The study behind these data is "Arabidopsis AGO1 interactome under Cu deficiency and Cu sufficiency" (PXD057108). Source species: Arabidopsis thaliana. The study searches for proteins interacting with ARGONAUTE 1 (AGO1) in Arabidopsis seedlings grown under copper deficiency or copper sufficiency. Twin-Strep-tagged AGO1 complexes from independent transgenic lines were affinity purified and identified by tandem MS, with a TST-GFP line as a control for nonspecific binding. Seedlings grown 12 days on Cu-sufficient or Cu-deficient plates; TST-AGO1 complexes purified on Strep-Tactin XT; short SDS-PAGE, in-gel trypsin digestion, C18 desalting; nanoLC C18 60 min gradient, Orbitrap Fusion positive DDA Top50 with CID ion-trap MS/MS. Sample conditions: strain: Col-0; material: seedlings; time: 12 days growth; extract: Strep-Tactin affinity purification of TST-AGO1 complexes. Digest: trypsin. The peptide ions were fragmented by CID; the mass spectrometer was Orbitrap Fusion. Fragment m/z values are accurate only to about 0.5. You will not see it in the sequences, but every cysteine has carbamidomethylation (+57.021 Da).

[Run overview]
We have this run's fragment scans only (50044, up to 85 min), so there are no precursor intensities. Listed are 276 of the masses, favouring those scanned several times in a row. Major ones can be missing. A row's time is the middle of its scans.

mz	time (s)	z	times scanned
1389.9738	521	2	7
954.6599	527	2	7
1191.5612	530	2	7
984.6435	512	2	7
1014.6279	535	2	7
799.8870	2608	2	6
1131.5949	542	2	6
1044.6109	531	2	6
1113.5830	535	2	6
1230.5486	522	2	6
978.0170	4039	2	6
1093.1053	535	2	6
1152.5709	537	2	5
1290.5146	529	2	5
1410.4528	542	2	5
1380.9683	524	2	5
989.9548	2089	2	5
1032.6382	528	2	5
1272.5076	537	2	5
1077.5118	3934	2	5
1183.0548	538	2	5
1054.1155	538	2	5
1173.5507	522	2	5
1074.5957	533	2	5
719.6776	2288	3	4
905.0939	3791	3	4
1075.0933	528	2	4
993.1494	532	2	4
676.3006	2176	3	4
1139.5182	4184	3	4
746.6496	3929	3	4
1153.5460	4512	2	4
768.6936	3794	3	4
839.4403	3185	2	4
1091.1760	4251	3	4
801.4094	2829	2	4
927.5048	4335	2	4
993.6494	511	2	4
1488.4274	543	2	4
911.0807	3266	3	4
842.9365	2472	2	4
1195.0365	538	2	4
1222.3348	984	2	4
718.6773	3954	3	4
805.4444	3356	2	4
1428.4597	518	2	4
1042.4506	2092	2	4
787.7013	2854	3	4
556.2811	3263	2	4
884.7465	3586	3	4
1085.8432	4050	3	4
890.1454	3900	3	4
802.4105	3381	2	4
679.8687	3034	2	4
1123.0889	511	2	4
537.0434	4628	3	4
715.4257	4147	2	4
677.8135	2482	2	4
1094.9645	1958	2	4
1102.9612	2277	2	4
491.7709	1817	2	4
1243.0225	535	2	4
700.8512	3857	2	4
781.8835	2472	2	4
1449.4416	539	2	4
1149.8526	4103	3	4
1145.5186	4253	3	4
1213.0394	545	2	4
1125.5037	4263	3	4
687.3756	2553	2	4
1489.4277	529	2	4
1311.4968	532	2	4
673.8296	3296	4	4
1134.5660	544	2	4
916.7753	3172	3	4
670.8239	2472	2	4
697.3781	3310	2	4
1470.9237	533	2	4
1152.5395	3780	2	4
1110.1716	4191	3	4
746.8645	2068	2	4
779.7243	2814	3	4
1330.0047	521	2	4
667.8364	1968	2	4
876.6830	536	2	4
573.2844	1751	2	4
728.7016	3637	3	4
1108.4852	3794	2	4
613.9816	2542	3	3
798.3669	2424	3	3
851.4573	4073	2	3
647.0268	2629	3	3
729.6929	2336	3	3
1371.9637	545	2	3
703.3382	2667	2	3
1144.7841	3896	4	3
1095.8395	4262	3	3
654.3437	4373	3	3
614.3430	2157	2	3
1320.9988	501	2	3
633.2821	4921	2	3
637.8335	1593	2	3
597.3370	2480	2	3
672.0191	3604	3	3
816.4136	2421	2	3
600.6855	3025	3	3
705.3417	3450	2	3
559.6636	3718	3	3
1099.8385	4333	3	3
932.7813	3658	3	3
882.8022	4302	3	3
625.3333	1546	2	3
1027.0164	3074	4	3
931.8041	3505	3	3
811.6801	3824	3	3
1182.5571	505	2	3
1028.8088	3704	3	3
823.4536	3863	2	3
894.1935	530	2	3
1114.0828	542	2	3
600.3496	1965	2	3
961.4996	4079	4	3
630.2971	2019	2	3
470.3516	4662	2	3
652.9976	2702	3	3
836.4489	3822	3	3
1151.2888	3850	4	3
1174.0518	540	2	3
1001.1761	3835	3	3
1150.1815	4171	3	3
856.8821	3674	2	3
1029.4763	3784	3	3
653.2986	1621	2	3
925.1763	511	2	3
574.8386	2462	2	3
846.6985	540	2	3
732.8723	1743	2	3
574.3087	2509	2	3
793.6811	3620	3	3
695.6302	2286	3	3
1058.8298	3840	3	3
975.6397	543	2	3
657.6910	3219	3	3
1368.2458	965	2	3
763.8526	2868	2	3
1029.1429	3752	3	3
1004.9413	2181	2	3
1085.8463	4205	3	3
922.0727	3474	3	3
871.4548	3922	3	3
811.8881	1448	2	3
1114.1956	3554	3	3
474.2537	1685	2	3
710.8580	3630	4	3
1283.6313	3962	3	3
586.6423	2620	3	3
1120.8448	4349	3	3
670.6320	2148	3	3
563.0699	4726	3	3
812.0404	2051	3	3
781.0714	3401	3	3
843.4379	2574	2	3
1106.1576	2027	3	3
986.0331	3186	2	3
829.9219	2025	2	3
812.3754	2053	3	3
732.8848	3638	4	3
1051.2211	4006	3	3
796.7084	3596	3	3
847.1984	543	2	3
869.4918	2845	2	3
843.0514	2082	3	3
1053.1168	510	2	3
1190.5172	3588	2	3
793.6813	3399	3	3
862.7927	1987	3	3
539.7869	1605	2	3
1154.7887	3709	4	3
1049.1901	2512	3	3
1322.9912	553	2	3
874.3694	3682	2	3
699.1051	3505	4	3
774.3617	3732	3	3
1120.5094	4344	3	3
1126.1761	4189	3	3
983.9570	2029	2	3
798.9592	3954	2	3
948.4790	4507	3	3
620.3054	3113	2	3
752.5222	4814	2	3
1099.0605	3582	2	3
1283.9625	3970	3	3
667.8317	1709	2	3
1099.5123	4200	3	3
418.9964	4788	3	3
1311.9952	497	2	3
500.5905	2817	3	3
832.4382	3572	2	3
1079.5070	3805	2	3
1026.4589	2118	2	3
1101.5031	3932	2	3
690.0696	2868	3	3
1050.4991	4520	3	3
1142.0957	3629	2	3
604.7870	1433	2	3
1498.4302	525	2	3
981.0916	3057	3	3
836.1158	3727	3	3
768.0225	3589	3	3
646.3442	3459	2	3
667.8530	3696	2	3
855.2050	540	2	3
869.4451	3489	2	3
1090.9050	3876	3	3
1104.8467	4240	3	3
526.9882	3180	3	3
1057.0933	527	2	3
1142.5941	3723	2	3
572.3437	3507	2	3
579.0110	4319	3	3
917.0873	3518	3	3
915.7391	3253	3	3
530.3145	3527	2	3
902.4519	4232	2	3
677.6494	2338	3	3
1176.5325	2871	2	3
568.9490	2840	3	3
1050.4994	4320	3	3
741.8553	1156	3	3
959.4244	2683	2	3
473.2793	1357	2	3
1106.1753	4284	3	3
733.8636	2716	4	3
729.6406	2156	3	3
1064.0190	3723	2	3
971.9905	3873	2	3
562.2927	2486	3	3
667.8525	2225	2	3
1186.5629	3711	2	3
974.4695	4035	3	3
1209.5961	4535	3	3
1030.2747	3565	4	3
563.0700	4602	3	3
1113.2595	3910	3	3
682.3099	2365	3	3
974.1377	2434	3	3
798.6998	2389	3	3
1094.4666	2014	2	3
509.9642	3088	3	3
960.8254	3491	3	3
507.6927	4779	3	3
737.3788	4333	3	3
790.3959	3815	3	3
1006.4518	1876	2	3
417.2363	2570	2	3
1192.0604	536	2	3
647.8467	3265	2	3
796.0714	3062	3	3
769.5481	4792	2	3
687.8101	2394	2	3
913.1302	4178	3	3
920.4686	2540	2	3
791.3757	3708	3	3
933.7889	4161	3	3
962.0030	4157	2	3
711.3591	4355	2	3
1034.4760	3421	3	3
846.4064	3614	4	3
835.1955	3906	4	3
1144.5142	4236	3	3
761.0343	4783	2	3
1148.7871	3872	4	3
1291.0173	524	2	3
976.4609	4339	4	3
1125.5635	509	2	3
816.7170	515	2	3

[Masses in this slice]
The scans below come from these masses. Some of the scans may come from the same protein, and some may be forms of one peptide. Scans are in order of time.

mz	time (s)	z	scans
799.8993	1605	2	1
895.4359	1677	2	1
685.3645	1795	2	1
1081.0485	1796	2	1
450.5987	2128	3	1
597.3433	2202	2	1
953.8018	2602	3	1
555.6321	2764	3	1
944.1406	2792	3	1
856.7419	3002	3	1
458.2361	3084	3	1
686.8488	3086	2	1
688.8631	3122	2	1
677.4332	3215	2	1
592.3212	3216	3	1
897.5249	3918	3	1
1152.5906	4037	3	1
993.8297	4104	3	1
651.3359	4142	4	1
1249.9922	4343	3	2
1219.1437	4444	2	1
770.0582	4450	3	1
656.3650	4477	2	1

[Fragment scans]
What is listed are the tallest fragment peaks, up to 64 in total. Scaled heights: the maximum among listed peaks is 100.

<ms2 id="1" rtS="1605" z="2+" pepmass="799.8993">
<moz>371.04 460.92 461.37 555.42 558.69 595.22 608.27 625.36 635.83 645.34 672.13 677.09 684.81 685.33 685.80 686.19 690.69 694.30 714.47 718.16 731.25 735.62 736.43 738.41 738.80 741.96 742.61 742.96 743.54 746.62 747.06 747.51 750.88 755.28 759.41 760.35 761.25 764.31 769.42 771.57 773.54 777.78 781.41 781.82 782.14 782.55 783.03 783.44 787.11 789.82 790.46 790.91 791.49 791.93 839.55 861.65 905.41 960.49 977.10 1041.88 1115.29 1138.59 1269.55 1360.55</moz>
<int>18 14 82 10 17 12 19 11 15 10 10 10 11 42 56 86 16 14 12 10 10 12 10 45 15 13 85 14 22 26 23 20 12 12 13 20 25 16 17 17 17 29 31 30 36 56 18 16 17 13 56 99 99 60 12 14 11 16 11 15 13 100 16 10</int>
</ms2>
Fragment assignments: y4 (461.37), y7 (760.35), y8 (861.65), b7 (738.41), b8 (839.55), b11 (1138.59), y6-H2O (645.34), y11++ or a6 (595.22), precursor-H2O++ (790.91)
Top candidate: VNVPGRDTPSDAQSR (confidence 90%)

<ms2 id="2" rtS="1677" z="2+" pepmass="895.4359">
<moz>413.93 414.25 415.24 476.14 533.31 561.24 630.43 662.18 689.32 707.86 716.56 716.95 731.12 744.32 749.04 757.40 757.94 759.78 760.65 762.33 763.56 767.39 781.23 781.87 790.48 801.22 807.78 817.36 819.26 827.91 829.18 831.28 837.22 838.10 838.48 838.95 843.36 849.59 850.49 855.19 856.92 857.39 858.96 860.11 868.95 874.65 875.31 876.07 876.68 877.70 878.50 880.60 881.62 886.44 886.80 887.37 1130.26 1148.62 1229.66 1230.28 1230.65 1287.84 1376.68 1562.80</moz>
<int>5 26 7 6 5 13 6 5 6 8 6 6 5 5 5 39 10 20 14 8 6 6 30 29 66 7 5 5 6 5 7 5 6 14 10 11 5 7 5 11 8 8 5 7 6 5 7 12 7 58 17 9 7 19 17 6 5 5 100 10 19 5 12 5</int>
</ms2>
Fragment assignments: y6 (762.33), y10 (1229.66), y11 (1376.68), y12++ (757.40), b3 (414.25), b4 (561.24), y6-H2O (744.32), a4 (533.31), a5 (630.43), precursor-H2O++ (886.44), b3 M+1 (415.24)
Top candidate: IYHFPQNKEENQSR (confidence 90%)

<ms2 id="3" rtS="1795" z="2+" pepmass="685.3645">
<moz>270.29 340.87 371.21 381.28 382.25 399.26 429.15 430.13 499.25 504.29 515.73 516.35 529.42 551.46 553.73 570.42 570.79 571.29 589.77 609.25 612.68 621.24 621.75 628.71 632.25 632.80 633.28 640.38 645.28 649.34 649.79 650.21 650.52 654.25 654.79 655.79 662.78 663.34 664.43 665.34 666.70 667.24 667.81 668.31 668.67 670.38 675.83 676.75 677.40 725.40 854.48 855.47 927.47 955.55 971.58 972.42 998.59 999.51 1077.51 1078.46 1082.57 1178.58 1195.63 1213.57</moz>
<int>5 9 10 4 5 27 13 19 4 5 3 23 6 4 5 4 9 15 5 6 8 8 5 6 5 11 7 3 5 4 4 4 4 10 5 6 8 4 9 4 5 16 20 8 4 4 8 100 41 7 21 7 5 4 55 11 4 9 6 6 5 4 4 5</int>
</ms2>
Fragment assignments: y4 (516.35), y5 (645.28), y9 (971.58), y11 (1213.57), b3 (399.26), b6 (654.25), b7 (725.40), b8 (854.48), y4-NH3 (499.25), b3-H2O (381.28), b3-NH3 (382.25), b11-NH3 (1178.58), a3 (371.21), precursor-H2O++ (676.75), b8 M+1 (855.47), y9 M+1 (972.42)
Top candidate: RLEPSAAENNLR (confidence 99%)

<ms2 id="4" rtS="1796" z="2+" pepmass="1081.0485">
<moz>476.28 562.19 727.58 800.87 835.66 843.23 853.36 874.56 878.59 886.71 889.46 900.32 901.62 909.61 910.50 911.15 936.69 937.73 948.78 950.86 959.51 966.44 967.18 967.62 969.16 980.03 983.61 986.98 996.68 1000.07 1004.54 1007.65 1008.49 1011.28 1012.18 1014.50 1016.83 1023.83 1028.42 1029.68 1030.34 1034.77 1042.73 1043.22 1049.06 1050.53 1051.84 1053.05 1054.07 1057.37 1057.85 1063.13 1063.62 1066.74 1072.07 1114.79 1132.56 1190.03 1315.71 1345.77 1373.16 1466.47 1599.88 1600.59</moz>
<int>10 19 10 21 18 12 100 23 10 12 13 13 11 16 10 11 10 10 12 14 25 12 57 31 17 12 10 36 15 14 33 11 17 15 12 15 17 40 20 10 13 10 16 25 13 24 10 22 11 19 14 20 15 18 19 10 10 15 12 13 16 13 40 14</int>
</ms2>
Fragment assignments: y7 (874.56), y9 (1132.56), y13 (1599.88), y16++ (1023.83), b7 (900.32), b8 (1028.42)
Top candidate: IYHFPQNKEENQSRLEK at M+1 (confidence 70%); anything else (confidence 30%)

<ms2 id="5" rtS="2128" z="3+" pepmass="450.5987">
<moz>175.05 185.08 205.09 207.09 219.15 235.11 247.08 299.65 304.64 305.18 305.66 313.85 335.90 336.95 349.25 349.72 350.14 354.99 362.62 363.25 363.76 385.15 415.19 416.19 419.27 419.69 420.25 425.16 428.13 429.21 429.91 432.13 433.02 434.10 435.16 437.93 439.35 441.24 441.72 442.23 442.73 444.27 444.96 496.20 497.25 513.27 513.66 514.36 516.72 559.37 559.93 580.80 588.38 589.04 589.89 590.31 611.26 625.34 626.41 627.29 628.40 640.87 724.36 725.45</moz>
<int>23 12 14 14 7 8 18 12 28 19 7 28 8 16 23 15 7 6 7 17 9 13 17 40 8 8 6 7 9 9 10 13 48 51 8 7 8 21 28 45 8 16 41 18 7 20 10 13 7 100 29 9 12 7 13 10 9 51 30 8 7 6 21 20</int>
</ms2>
Fragment assignments: y4 (496.20), y5 (625.34), y6 (724.36), y6++ (362.62), b3 (385.15), b4 (513.27), b5++ (313.85), precursor-H2O+++ (444.96), y4 M+1 (497.25)
Top candidate: RIDKLVEYSVK (confidence 95%)

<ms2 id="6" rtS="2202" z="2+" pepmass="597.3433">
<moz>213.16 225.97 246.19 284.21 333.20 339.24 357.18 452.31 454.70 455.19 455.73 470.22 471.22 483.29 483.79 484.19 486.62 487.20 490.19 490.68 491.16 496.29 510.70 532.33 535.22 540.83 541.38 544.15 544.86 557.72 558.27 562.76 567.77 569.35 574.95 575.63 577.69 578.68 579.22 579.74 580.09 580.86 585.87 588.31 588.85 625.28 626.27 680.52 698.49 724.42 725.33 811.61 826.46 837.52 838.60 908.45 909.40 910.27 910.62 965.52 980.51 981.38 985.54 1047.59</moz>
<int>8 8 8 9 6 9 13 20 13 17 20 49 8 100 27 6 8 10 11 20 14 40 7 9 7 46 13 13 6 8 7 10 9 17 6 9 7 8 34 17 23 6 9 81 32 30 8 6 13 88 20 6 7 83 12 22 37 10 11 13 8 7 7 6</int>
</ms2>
Compared with scan 5, this peptide measures about 156.10 Da lighter. The peaks in common include scan 5's y4, y5 and y6. Shifted by that mass: that scan's b4 to 357.18 (b3 here).
Fragment assignments: y2 (246.19), y3 (333.20), y4 (496.29), y5 (625.28), y6 (724.42), y7 (837.52), y8 (965.52), y8++ (483.29), y9++ (540.83), b3 (357.18), b4 (470.22), b5 (569.35), b6 (698.49), b9 (1047.59), b3-H2O (339.24), b4-H2O (452.31), b6-H2O (680.52), precursor-H2O++ (588.31), b4 M+1 (471.22), y5 M+1 (626.27), y6 M+1 (725.33), y7 M+1 (838.60)
Top candidate: IDKLVEYSVK (confidence 99%)

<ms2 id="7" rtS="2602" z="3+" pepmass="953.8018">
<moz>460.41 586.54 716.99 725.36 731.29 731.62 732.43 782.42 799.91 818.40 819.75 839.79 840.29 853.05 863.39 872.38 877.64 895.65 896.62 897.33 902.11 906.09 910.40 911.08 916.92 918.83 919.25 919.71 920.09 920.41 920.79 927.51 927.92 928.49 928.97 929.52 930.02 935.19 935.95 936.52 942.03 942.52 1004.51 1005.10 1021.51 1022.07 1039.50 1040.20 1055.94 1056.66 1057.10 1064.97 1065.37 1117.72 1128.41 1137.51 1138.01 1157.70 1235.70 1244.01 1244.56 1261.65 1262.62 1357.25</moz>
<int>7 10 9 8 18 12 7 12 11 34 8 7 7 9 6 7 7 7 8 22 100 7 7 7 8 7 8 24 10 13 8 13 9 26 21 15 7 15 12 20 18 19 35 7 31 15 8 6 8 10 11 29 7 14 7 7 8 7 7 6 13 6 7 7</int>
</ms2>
Fragment assignments: y4 (460.41), y7 (731.29), y8 (818.40), y10 (1004.51), y11 (1117.72), y13 (1261.65), y15++ (716.99), y21++ (1039.50), y23++ (1137.51), b6 (586.54), b8 (782.42), b16++ (799.91), b19++ (928.49), b21++ (1021.51), b22++ (1064.97), b28++ (1357.25), b19-H2O++ (919.71), y13-NH3 or b26++ (1244.56)
Top candidate: ASSVKIPVVSQDESGNGSLGESPSSSPEK (confidence 90%)

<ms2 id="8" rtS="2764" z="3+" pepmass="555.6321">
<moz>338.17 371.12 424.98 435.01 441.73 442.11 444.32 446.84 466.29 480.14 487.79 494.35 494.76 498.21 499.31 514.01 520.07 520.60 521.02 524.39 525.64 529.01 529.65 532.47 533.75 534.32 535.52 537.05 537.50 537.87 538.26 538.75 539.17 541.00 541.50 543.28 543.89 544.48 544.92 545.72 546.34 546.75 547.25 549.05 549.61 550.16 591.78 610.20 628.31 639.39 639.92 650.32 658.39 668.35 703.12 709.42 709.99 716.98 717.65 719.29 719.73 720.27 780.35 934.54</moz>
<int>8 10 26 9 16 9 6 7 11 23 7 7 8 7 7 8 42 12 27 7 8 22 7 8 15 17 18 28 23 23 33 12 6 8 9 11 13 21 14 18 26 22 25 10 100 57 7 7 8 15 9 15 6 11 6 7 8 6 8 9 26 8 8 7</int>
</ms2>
Fragment assignments: y2 (338.17), y3 (466.29), y4 (537.05), y5 (650.32), y7++ (446.84), y11++ (639.39), y12++ (719.73), y12+++ (480.14), b3-NH3 (371.12), b6-NH3 (628.31), precursor-H2O+++ (549.61)
Top candidate: QVCGSLKLELAQYR (confidence 99%)

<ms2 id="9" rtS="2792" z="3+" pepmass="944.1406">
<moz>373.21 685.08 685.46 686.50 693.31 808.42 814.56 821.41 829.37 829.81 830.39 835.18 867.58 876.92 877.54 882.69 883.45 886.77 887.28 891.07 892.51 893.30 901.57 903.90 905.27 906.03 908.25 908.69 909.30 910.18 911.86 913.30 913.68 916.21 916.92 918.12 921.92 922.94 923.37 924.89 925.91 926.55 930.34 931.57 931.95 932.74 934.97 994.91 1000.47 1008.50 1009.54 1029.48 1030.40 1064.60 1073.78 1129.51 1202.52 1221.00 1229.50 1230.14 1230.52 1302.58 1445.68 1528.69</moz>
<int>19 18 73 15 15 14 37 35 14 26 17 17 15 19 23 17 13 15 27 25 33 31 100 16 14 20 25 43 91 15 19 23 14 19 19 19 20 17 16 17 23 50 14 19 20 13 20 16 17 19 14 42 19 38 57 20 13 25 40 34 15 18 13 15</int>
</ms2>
Fragment assignments: y3 (373.21), y6 (685.46), y7 (814.56), y8 (901.57), y10 (1029.48), y13 (1302.58), b14 (1528.69), b18++ (930.34), b21++ (1073.78), b24++ (1229.50), y17-H2O++ (835.18), b17-H2O++ (892.51), b21-H2O++ (1064.60), y16++ or b15++ (808.42), y6 M+1 (686.50), y10 M+1 (1030.40)
Top candidate: KIDMQLQLSSAANQSSVGASEPSQPTR (confidence 90%)

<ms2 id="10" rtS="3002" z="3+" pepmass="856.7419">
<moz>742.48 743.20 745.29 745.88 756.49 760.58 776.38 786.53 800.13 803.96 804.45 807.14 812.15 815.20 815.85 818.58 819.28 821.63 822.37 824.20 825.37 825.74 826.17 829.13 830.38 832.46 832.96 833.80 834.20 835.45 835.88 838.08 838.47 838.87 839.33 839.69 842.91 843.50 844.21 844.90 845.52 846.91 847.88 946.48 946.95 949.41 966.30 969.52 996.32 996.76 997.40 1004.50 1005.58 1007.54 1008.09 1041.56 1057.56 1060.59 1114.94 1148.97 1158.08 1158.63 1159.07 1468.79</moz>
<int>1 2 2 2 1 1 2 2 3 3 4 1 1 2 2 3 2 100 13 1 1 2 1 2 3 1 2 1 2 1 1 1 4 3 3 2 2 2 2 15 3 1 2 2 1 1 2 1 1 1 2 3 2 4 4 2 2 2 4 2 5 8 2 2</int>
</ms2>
Fragment assignments: y18++ (1008.09), y19++ (1057.56), y21++ (1158.63), b13-H2O++ (745.88)
Top candidate: DHSDVSN[Deamidated]QLYANYAIGKDVQAMK (confidence 45%); DHSDVSNQ[Deamidated]LYANYAIGKDVQAMK (confidence 25%); DHSDVSNQLYAN[Deamidated]YAIGKDVQAMK (confidence 10%); anything else (confidence 20%)
The peaks do not settle the modification site.

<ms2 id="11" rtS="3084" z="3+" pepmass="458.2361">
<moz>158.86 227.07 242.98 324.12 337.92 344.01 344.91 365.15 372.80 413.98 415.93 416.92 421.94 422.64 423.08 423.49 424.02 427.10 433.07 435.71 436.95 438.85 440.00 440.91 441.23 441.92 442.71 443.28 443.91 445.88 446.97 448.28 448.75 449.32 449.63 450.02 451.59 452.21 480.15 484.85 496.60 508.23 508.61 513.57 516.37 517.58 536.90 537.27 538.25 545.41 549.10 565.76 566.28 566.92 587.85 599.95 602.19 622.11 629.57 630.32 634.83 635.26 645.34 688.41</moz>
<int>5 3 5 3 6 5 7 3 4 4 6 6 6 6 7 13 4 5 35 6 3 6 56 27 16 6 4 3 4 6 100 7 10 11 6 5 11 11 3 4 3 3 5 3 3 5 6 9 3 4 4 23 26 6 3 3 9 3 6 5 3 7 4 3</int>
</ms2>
Fragment assignments: y3 (365.15), y4 (480.15), y7++ (451.59), y9++ (566.28), b7++ (446.97)
Top candidate: NQDLFFKDFAK (confidence 85%); anything else (confidence 15%)

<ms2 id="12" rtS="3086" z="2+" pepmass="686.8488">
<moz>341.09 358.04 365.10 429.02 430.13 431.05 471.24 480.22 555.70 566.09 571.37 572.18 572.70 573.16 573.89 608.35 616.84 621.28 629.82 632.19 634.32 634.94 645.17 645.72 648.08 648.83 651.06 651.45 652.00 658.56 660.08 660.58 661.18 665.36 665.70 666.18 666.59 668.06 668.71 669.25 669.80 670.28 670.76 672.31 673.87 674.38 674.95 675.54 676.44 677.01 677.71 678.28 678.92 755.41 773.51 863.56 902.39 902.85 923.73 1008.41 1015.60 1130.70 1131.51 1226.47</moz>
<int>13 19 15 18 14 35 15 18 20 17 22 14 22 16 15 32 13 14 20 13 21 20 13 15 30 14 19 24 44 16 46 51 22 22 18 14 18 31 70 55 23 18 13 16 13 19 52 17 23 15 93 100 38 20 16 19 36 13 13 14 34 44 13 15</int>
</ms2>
Same neutral mass as scan 11, at another charge and at about the same time. The peaks in common include scan 11's y3, y4 and y9++.
Fragment assignments: y3 (365.10), y4 (480.22), y5 (608.35), y6 (755.41), y7 (902.39), y8 (1015.60), y9 (1130.70), y9++ (566.09), y10++ (629.82), b3 (358.04), b4 (471.24), b8 (1008.41), b10 (1226.47), b3-NH3 (341.09), precursor-H2O++ (678.28), y9 M+1 (1131.51)
Top candidate: NQDLFFKDFAK (confidence 99%)

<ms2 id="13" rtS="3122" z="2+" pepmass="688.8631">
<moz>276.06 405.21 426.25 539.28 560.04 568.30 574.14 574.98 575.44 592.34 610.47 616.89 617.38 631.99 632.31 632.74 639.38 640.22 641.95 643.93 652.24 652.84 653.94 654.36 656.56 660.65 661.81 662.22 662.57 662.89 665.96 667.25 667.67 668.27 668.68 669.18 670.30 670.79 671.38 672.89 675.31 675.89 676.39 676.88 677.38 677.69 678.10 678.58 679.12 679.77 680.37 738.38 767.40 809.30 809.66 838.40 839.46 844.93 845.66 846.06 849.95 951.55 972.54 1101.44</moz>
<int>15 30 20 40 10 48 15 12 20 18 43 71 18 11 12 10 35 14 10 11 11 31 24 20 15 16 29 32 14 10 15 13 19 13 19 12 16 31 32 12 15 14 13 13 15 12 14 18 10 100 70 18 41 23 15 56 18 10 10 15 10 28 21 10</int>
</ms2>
Fragment assignments: y2 (276.06), y3 (405.21), y4 (568.30), y5 (639.38), y6 (767.40), y7 (838.40), y8 (951.55), y11++ (616.89), b5 (426.25), b6 (539.28), b7 (610.47), b8 (738.38), b10 (972.54), b7-H2O (592.34), precursor-H2O++ (679.77), y5 M+1 (640.22), y7 M+1 (839.46)
Top candidate: GSPLALAQAYETR (confidence 99%)

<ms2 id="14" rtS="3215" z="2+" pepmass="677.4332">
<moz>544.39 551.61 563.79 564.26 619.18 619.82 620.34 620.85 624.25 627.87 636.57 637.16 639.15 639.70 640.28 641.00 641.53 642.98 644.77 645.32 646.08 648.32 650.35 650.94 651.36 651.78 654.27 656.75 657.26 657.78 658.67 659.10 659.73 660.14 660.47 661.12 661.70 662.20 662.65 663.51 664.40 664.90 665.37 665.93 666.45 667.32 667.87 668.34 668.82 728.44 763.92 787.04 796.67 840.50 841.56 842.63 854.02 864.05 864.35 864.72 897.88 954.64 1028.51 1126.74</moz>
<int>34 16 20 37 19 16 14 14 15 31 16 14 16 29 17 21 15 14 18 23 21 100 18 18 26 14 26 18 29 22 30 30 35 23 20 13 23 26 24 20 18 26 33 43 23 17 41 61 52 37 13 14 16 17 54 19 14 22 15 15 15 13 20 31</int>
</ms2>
Fragment assignments: y5 (544.39), y7 (728.44), y8 (841.56), y9 (954.64), y11 (1126.74), y12++ (627.87), precursor-H2O++ (668.34), y8 M+1 (842.63)
Top candidate: VQATLLALAGLKR (confidence 99%)

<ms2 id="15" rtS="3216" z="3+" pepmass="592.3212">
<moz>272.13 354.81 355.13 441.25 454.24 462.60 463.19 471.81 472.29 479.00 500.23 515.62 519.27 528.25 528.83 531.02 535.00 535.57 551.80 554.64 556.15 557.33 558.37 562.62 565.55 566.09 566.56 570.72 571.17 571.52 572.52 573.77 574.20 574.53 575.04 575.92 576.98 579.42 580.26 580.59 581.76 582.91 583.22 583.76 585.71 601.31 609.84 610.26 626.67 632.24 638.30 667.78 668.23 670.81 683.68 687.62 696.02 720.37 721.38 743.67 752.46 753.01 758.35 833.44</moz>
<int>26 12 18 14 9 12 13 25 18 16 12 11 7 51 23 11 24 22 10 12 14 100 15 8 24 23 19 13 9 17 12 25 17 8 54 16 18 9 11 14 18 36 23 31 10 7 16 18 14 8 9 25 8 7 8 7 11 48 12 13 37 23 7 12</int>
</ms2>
Fragment assignments: y2 (272.13), y4 (500.23), y5 (557.33), y6 (720.37), y7 (833.44), y12++ (632.24), b9++ (471.81), b10++ (528.25), b11++ (609.84), b12++ (638.30), b13++ (696.02), b14++ (752.46), b10-H2O++ (519.27), y5 M+1 (558.37), y6 M+1 (721.38)
Top candidate: IRNESAISALYGDLPR (confidence 99%)

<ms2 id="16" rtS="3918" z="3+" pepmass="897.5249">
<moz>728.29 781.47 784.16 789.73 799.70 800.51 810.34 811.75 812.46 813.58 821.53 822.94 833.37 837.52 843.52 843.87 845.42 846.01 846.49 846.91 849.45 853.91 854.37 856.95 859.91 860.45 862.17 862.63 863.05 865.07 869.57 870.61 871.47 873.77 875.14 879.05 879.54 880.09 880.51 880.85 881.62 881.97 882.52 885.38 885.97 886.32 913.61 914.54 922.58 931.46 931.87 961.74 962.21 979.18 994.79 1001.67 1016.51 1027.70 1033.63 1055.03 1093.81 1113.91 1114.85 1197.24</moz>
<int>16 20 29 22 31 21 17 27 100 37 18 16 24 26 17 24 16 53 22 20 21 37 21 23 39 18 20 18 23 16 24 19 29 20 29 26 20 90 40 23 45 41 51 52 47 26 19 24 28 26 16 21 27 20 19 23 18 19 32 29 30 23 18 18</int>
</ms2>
Fragment assignments: y8 (812.46), y9 (913.61), y11 (1113.91), y16++ (799.70), y19++ (962.21), y21++ (1055.03), b10 (881.62), b11 (994.79), b12 (1093.81), b17++ (789.73), b18++ (846.01), y8 M+1 (813.58), y11 M+1 (1114.85)
Top candidate: IAAGNGVGQILVGKEGILSTPAVSAVIR (confidence 90%)

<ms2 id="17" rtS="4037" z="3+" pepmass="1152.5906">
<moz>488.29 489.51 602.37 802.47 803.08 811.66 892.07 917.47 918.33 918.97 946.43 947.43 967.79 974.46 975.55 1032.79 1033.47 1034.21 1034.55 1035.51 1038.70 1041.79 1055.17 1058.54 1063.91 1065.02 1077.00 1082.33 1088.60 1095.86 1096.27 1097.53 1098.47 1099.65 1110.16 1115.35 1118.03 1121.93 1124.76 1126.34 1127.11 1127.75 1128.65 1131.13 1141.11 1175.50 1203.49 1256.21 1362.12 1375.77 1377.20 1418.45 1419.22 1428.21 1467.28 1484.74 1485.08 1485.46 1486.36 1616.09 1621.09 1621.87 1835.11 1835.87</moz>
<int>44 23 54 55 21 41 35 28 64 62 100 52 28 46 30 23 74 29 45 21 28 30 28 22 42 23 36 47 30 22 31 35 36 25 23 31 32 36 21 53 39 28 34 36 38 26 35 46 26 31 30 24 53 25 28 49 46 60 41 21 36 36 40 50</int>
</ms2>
Fragment assignments: y4 (488.29), y5 (602.37), y7 (802.47), y9 (946.43), y10 (1033.47), y17 (1835.11), y17++ (918.33), y18++ (974.46), b16 (1621.09), b21++ (1097.53), b29++ (1484.74), b28-H2O++ (1418.45), b27-H2O++ or b27-NH3++ (1362.12), y9 M+1 (947.43)
Top candidate: IFNGSGKPIDNGPPILPEAYLDISGSSINPSER at M+1 (confidence 45%); IFN[Deamidated]GSGKPIDNGPPILPEAYLDISGSSINPSER (confidence 20%); IFNGSGKPIDN[Deamidated]GPPILPEAYLDISGSSINPSER (confidence 15%); anything else (confidence 20%)

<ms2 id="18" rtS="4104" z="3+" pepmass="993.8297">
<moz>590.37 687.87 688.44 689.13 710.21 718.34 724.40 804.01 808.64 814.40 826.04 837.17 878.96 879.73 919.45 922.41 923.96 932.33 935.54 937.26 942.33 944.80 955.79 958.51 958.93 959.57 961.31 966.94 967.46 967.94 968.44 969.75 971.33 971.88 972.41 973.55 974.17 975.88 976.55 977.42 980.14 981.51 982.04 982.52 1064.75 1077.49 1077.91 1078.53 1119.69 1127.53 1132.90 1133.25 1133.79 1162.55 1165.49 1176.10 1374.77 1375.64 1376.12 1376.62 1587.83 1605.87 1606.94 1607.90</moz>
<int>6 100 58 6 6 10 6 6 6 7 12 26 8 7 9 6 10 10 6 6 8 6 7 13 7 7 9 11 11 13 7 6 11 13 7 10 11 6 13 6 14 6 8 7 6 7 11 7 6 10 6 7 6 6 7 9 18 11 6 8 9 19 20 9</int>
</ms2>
Fragment assignments: y5 (590.37), y6 (718.34), y12 (1374.77), y12++ (687.87), y20++ (1077.91), b17 (1605.87), b20++ (974.17), y7-NH3 (814.40), y10-H2O (1162.55), y18-H2O++ (981.51), b9-H2O (808.64), b17-H2O (1587.83), y12 M+1 (1375.64), b17 M+1 (1606.94)
Top candidate: VLASSVGLVSSNSEFGAPPFDSIQDVNSR (confidence 60%); anything else (confidence 40%)

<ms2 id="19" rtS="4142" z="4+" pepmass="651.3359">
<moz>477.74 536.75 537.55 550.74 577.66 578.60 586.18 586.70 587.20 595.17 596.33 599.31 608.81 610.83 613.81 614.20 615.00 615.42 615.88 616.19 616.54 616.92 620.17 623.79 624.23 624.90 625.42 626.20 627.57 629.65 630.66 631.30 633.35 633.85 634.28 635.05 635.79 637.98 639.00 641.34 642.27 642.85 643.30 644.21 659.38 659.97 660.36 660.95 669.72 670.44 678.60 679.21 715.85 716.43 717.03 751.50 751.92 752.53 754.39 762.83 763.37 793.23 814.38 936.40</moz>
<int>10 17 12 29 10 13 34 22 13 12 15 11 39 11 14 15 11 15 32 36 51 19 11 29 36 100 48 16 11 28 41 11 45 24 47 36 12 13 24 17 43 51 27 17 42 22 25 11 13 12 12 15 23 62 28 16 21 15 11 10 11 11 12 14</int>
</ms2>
Fragment assignments: -
Top candidate: no peptide assigned

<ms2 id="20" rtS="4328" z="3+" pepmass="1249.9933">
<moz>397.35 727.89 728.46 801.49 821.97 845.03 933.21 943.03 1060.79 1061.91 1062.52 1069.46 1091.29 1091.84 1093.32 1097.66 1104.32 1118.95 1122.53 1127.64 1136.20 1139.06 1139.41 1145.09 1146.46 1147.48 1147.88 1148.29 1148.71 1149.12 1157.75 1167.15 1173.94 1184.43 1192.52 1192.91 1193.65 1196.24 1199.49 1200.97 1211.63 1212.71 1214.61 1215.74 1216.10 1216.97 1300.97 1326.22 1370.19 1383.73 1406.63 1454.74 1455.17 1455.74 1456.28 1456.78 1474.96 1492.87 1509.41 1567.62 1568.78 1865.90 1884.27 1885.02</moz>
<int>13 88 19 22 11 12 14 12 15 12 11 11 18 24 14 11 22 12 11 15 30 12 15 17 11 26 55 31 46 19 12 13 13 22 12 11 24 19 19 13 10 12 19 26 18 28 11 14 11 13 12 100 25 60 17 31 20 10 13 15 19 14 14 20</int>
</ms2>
Fragment assignments: y13 (1454.74), y13++ (727.89), y14 (1567.62), y17++ (933.21), y24++ (1300.97), b8 (801.49), b21++ (1091.29), b22++ (1147.88)
Top candidate: KMQIGSGVPYSPLSPLDIPTVIPPSDTPQSEVLER (confidence 60%); anything else (confidence 40%)

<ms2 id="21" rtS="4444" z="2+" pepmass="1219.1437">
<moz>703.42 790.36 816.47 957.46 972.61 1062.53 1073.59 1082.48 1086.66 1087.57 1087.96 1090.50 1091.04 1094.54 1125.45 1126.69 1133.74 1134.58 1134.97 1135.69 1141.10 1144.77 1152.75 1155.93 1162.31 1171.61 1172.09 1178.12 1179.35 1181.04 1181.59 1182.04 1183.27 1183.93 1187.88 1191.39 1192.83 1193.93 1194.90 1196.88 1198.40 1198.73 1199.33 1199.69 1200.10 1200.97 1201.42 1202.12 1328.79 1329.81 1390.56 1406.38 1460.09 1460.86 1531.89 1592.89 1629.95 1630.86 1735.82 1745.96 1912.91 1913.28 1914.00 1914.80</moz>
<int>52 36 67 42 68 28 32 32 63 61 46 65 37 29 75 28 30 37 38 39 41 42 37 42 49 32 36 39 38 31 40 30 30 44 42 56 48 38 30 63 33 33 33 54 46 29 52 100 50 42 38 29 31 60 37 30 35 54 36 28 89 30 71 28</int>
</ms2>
Fragment assignments: y7 (703.42), y8 (816.47), y10 (972.61), y11 (1086.66), y12 (1199.69), y13 (1328.79), y16 (1629.95), y19 (1912.91), y21++ (1062.53), y13 M+1 (1329.81)
Top candidate: GLSGPLPADVAMELNGVLGNLNGTK (confidence 99%)

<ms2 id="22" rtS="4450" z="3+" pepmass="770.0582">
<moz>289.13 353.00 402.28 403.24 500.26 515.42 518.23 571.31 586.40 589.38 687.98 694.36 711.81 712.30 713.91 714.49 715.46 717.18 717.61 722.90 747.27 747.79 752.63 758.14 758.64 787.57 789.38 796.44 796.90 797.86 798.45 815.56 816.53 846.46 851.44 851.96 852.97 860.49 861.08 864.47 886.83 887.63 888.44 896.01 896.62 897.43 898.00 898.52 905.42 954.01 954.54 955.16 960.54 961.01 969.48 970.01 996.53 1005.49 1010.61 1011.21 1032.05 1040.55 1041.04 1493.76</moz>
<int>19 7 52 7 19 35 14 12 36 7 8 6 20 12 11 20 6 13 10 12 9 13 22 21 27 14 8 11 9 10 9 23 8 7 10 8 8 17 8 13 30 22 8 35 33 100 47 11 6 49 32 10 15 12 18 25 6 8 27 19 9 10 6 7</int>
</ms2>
Fragment assignments: y2 (289.13), y3 (402.28), y4 (515.42), y5 (586.40), y6 (714.49), y7 (815.56), y13++ (694.36), y14++ (722.90), y15++ (796.44), y16++ (860.49), y17++ (896.01), y18++ (969.48), y19++ (1005.49), y20++ (1040.55), b5 (518.23), b6 (589.38), b8 (864.47), b14++ (711.81), b15 (1493.76), b15++ (747.79), b16++ (797.86), b18++ (897.43), b19++ (954.01), b20++ (1010.61), y14-H2O++ (713.91), y15-H2O++ (787.57), y16-H2O++ (851.44), y18-H2O++ (960.54), b5-H2O (500.26), b6-H2O (571.31), b8-H2O (846.46), b17-H2O++ (852.97), y3 M+1 (403.24), y6 M+1 (715.46), y7 M+1 (816.53)
Top candidate: EVAAFAQFGSDLDAATQALLNR (confidence 99%)

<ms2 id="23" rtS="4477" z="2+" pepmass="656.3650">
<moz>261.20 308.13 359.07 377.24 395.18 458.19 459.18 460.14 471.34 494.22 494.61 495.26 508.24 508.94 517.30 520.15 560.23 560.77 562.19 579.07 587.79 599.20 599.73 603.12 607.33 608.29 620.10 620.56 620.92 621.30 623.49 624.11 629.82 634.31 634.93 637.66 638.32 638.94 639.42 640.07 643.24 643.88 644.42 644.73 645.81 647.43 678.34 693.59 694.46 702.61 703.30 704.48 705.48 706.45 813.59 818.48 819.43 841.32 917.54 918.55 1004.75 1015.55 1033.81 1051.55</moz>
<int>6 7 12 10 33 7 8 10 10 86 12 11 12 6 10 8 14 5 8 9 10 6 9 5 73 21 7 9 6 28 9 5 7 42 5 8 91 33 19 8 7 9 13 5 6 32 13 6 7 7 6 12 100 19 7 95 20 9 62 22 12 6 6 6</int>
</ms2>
Fragment assignments: y3 (308.13), y4 (395.18), y5 (494.22), y6 (607.33), y7 (678.34), y8 (841.32), y10 (1051.55), b2 (261.20), b4 (471.34), b5 (634.31), b6 (705.48), b7 (818.48), b8 (917.54), y4-H2O (377.24), precursor-H2O++ (647.43), y6 M+1 (608.29), b6 M+1 (706.45), b7 M+1 (819.43), b8 M+1 (918.55)
Top candidate: LFPLYAIVSSTT (confidence 99%)

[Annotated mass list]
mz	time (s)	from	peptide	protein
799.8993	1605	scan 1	VNVPGRDTPSDAQSR	SEC8
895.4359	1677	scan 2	IYHFPQNKEENQSR	SWAP1
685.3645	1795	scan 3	RLEPSAAENNLR	PCFS4
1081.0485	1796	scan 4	IYHFPQNKEENQSRLEK at M+1 (uncertain)	SWAP1, if the peptide is right
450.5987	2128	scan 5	RIDKLVEYSVK	SWAP1
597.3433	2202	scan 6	IDKLVEYSVK	SWAP1
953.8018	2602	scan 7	ASSVKIPVVSQDESGNGSLGESPSSSPEK	AATP1
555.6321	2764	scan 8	QVCGSLKLELAQYR	ATPA
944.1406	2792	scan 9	KIDMQLQLSSAANQSSVGASEPSQPTR	PCFS4
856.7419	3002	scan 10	DHSDVSN[Deamidated]QLYANYAIGKDVQAMK (site uncertain)	VHA-B3 (or a close relative)
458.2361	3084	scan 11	NQDLFFKDFAK	PER31
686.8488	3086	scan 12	NQDLFFKDFAK	PER31
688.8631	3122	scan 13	GSPLALAQAYETR	HEMC
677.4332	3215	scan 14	VQATLLALAGLKR	HEMC
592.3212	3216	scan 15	IRNESAISALYGDLPR	PCFS4
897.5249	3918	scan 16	IAAGNGVGQILVGKEGILSTPAVSAVIR	PGMP
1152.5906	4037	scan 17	IFNGSGKPIDNGPPILPEAYLDISGSSINPSER at M+1 (only a guess)	VHA-B3 (or a close relative), if the peptide is right
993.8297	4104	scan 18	VLASSVGLVSSNSEFGAPPFDSIQDVNSR (uncertain)	PCFS4, if the peptide is right
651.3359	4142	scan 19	unassigned	-
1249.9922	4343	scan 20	KMQIGSGVPYSPLSPLDIPTVIPPSDTPQSEVLER (uncertain)	SWAP1, if the peptide is right
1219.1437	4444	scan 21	GLSGPLPADVAMELNGVLGNLNGTK	SWAP1
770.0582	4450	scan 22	EVAAFAQFGSDLDAATQALLNR	ATPA
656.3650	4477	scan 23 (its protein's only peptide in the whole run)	LFPLYAIVSSTT	CYP71A22 (rests on one peptide)

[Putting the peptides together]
- Scans 2, 5, 6 and 21: 4 peptides of SUPPRESSOR-OF-WHITE-APRICOT/SURP RNA-binding domain containing protein 1 (SWAP1, O49570). These scans cover residues 129-139, 262-286 and 365-378 of its 650 residues. Scans 4 and 20 may belong here too.
- Scans 3, 9 and 15: 3 peptides of Polyadenylation and cleavage factor homolog 4 (PCFS4, Q0WPF2). These scans cover residues 180-206, 217-228 and 636-651 of its 808 residues. Scan 18 may belong here too.
- Scans 8 and 22: 2 peptides of ATP synthase subunit alpha, mitochondrial (ATPA, P92549). These scans cover residues 388-423 of its 507 residues.
- Scans 13 and 14: 2 peptides of Porphobilinogen deaminase, chloroplastic (HEMC, Q43316). These scans cover residues 81-93 and 238-250 of its 382 residues.